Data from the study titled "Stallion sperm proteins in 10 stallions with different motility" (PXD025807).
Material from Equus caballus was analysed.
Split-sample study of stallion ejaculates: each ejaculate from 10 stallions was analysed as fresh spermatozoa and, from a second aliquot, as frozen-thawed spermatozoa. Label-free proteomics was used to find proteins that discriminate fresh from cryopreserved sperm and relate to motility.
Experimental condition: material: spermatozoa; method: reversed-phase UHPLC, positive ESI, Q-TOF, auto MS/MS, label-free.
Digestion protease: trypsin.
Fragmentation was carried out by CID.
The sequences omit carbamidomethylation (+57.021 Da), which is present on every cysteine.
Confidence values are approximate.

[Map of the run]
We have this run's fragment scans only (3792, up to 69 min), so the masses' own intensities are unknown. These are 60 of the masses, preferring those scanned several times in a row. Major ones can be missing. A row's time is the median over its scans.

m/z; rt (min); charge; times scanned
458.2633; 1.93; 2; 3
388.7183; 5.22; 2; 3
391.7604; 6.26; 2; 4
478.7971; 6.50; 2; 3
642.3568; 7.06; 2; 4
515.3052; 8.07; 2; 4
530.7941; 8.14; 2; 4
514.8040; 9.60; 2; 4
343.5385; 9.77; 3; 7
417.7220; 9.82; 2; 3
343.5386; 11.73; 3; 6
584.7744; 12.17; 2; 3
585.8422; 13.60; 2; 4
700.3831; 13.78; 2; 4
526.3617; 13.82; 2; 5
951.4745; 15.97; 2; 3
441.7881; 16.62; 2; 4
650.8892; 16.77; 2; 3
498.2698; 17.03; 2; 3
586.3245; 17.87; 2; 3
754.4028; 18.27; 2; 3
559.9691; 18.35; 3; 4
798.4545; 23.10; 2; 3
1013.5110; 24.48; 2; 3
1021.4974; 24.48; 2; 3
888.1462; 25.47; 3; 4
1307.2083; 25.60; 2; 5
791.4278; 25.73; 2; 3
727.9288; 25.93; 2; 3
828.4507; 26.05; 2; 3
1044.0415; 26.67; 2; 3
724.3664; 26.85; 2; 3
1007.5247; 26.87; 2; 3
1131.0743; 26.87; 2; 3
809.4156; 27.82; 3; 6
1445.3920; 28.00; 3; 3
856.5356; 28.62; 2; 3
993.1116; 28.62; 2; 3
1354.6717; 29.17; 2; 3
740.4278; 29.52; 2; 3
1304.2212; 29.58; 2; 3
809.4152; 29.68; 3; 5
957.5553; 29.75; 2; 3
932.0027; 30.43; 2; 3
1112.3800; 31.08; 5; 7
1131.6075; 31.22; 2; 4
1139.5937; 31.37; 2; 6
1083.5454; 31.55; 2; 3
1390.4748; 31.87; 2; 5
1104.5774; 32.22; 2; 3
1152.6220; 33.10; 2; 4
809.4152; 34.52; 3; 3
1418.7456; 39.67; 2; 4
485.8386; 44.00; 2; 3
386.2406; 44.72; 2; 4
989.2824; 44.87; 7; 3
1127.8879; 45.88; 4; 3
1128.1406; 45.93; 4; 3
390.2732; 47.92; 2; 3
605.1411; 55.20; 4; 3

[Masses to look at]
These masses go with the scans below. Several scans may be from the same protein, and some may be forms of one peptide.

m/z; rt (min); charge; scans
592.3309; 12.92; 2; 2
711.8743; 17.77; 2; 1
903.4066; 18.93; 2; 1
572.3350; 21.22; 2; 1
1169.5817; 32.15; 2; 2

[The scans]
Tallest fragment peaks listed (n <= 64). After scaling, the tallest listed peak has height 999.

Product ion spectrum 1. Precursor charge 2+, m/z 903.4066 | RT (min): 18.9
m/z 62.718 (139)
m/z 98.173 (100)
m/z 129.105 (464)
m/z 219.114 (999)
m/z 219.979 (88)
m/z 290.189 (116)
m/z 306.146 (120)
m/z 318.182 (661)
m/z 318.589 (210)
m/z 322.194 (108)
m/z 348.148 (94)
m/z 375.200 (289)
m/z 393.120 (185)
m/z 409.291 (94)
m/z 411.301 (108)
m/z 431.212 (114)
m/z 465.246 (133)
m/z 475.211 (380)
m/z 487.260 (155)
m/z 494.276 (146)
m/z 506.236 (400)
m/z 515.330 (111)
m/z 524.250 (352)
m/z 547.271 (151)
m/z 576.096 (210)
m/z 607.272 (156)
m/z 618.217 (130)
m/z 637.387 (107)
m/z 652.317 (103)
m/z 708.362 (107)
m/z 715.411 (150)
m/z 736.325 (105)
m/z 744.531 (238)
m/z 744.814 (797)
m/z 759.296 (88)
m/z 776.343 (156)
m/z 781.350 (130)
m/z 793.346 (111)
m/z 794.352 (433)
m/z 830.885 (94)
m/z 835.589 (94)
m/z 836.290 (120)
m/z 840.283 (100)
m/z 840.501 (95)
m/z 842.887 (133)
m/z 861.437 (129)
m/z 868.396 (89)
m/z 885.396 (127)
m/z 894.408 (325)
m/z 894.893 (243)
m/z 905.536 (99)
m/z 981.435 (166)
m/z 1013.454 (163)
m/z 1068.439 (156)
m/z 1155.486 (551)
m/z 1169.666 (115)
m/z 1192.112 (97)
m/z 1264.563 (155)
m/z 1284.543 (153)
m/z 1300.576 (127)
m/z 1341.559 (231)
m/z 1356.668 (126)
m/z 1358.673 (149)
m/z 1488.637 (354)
Ranking:
- FAVFGESSSTGTEMNNK | very strong, 99%
From: Tubulin polymerization promoting protein family member 2 (TPPP2, A0A9L0TT02)
Peak assignments: 219.114 [b2], 290.189 [a3], 318.182 [b3], 375.200 [y3], 465.246 [b4], 506.236 [y4], 736.325 [y6], 744.814 [y14++], 793.346 [y7], 794.352 [y15++], 894.408 [y8], 894.893 [p-NH3++], 981.435 [y9], 1013.454 [b10], 1155.486 [y11], 1284.543 [y12], 1300.576 [b13], 1341.559 [y13], 1488.637 [y14]

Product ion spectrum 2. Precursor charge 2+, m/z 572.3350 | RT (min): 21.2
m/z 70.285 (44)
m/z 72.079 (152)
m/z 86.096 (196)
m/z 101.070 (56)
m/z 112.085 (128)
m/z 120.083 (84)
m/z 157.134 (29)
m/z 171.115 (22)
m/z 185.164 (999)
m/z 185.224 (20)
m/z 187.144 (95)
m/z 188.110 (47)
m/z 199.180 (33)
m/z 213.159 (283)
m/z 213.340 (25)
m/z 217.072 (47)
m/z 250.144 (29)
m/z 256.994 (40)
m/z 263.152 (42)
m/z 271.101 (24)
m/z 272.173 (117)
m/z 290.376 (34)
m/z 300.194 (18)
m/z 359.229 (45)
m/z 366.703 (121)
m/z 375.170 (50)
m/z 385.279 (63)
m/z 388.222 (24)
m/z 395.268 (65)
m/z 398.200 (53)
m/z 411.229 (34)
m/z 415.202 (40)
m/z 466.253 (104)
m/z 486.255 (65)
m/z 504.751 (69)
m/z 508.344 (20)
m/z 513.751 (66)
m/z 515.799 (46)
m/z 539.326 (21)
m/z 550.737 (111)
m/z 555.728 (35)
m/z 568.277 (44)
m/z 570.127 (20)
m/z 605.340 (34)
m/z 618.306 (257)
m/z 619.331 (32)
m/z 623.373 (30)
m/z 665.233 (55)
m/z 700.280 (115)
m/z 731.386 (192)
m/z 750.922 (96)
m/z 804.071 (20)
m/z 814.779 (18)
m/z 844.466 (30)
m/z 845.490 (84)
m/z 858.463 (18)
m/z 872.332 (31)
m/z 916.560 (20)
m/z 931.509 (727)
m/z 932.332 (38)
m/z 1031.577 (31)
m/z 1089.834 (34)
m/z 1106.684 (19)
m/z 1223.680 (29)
Ranking:
- LVSIIDQIDK | very strong, 99%
From: Radial spoke head protein 9 homolog (RSPH9, A0A9L0TK33)
Peak assignments: 72.079 [imm. V], 86.096 [imm. L/I], 101.070 [imm. Q], 185.164 [a2], 213.159 [b2], 300.194 [b3], 395.268 [b4-H2O], 466.253 [y8++], 486.255 [y4-NH3], 508.344 [b5-H2O], 515.799 [y9++], 618.306 [y5], 623.373 [b6-H2O], 731.386 [y6], 844.466 [y7], 931.509 [y8]

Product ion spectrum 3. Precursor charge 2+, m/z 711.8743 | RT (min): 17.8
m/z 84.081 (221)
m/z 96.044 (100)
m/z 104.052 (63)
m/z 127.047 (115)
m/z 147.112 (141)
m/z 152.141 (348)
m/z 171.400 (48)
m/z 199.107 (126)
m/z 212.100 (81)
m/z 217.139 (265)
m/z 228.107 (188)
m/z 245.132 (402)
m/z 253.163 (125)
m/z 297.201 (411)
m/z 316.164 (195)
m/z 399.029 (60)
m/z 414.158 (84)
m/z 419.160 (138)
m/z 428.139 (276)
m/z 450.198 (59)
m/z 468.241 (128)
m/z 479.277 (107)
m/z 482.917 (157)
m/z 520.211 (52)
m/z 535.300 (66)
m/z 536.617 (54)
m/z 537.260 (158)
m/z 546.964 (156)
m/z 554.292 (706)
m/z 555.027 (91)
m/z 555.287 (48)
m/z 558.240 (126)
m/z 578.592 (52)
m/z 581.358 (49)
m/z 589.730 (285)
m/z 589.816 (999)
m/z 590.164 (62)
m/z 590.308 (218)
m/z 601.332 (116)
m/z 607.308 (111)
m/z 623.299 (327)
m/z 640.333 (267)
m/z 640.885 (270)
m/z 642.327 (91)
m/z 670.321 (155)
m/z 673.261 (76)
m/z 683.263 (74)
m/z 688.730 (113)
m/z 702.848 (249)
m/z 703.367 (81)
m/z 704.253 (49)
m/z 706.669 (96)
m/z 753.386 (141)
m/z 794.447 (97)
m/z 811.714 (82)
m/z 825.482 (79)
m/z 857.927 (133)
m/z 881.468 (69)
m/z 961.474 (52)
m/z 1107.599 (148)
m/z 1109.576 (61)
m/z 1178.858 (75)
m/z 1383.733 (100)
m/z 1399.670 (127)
Ranking:
- MLAPEGALNIHEK | very strong, 98%
From: Phosphatidylinositol transfer protein alpha isoform (PITPNA, A0A9L0R7J4)
Peak assignments: 84.081 [imm. K-NH3], 104.052 [imm. M], 147.112 [y1], 217.139 [a2], 245.132 [b2], 316.164 [b3], 468.241 [PEGAL internal], 554.292 [y10++], 589.816 [y11++], 640.333 [y5], 642.327 [a7], 670.321 [b7], 703.367 [p-NH3++], 881.468 [y8], 1107.599 [y10]

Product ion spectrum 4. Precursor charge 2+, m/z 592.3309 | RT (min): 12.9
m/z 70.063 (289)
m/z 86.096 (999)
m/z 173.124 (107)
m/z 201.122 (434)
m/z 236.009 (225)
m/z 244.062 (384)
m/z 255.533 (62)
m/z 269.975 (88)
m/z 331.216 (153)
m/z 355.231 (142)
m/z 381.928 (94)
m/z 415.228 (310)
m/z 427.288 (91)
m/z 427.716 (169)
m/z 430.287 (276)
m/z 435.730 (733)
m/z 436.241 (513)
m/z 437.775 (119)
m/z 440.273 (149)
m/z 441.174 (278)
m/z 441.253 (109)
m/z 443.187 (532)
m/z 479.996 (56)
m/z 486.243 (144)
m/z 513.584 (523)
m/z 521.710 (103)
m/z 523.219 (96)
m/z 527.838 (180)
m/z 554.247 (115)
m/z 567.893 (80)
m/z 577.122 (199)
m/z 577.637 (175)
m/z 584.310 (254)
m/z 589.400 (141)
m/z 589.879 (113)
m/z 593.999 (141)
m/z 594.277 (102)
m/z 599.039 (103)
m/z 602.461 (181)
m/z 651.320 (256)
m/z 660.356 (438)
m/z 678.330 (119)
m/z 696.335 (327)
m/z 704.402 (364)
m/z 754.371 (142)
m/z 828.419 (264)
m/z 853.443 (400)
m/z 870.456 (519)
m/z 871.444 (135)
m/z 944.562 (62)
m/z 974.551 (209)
Ranking:
- SLIPNNDVRR | strong, 90%
From: LRRC37A/B like protein 1 C-terminal domain-containing protein (LOC100063851, A0A9L0T5T2)
Peak assignments: 70.063 [imm. P], 86.096 [imm. L/I], 201.122 [b2], 331.216 [y2], 430.287 [y3], 435.730 [y7++], 441.174 [PNND internal], 443.187 [NNDV internal], 754.371 [b7], 853.443 [b8], 870.456 [y7]

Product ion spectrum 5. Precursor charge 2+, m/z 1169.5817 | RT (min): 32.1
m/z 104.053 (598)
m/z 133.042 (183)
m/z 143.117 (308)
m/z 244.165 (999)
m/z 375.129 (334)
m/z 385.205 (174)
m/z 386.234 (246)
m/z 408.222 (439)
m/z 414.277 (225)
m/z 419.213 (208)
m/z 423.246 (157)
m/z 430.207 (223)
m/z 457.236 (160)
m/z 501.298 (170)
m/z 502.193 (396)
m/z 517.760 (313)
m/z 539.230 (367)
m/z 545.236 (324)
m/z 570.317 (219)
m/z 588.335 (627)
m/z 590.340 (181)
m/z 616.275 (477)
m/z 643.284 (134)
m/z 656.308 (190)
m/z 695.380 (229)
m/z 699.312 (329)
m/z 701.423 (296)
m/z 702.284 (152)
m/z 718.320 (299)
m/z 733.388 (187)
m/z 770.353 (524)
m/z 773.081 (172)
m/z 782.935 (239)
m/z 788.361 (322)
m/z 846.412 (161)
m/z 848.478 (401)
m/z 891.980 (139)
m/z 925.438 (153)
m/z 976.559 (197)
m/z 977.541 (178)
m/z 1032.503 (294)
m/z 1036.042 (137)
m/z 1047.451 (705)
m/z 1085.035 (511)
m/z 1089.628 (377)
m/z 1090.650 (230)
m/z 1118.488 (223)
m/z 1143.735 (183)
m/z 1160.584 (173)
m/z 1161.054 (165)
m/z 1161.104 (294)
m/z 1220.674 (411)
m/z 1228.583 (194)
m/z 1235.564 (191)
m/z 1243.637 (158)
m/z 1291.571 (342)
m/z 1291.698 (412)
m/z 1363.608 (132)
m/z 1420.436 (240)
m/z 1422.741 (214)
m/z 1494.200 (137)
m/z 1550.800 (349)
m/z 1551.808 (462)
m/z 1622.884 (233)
Ranking:
- VAMQDATAQMAMLQFISSGLPK | very strong, 99%
From: Aconitate hydratase, mitochondrial (ACO2, A0A9L0RDF4)
Peak assignments: 104.053 [imm. M], 143.117 [a2], 244.165 [y2], 375.129 [MQD internal], 414.277 [y4], 430.207 [b4], 501.298 [y5], 545.236 [b5], 570.317 [y6-H2O], 588.335 [y6], 616.275 [b6], 699.312 [b7-H2O], 701.423 [y7], 770.353 [b8-H2O], 788.361 [b8], 848.478 [y8], 976.559 [y9], 1047.451 [b10], 1089.628 [y10], 1118.488 [b11], 1160.584 [p-H2O++], 1161.054 [p-NH3++], 1220.674 [y11], 1291.698 [y12], 1422.741 [y13], 1550.800 [y14], 1551.808 [y14 isotope]

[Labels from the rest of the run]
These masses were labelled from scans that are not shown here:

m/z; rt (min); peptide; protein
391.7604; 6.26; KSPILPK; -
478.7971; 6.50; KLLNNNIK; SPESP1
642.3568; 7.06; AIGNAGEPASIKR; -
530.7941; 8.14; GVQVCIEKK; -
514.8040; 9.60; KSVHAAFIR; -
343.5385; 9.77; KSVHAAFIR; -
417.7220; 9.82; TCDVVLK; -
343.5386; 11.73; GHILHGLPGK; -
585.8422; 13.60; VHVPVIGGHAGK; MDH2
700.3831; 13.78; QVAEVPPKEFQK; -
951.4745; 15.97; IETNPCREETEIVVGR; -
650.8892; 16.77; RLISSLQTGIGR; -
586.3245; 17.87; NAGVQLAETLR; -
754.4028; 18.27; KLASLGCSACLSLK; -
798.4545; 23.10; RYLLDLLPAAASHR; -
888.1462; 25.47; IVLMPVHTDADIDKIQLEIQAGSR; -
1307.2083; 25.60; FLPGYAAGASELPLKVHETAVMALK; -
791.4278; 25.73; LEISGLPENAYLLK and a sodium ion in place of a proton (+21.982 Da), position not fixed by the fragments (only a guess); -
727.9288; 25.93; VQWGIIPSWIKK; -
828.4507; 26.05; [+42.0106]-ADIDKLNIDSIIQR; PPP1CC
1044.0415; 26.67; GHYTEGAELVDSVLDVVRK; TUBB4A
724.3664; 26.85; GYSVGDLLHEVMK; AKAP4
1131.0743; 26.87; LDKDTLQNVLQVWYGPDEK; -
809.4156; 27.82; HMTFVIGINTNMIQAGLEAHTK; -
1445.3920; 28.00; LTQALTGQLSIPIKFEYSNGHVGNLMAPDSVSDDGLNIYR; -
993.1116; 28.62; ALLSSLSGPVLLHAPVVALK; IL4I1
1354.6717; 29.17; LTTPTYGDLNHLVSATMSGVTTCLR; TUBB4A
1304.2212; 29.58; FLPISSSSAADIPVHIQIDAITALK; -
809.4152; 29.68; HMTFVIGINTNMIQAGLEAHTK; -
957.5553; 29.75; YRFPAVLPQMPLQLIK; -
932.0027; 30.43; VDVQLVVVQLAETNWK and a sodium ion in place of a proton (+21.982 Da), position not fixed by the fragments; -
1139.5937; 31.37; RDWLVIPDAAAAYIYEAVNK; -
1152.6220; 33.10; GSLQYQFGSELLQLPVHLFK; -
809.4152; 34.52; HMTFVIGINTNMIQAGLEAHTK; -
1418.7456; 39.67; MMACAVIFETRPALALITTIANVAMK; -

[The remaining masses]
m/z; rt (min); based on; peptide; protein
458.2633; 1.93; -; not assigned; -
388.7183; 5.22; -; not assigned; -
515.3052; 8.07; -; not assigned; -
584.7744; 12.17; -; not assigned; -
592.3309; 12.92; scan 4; SLIPNNDVRR; LRRC37A/B like protein 1 C-terminal domain-containing protein (A0A9L0T5T2)
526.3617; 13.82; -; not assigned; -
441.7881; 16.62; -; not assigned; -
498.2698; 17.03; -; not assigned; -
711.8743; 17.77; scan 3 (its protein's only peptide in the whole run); MLAPEGALNIHEK; PITPNA (rests on one peptide)
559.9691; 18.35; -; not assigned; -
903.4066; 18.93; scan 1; FAVFGESSSTGTEMNNK; TPPP2
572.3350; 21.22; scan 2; LVSIIDQIDK; RSPH9
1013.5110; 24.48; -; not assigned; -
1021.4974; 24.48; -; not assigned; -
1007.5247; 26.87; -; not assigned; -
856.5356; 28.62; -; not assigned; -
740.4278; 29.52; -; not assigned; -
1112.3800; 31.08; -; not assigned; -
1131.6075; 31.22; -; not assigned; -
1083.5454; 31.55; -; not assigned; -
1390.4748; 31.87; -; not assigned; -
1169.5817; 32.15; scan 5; VAMQDATAQMAMLQFISSGLPK; ACO2
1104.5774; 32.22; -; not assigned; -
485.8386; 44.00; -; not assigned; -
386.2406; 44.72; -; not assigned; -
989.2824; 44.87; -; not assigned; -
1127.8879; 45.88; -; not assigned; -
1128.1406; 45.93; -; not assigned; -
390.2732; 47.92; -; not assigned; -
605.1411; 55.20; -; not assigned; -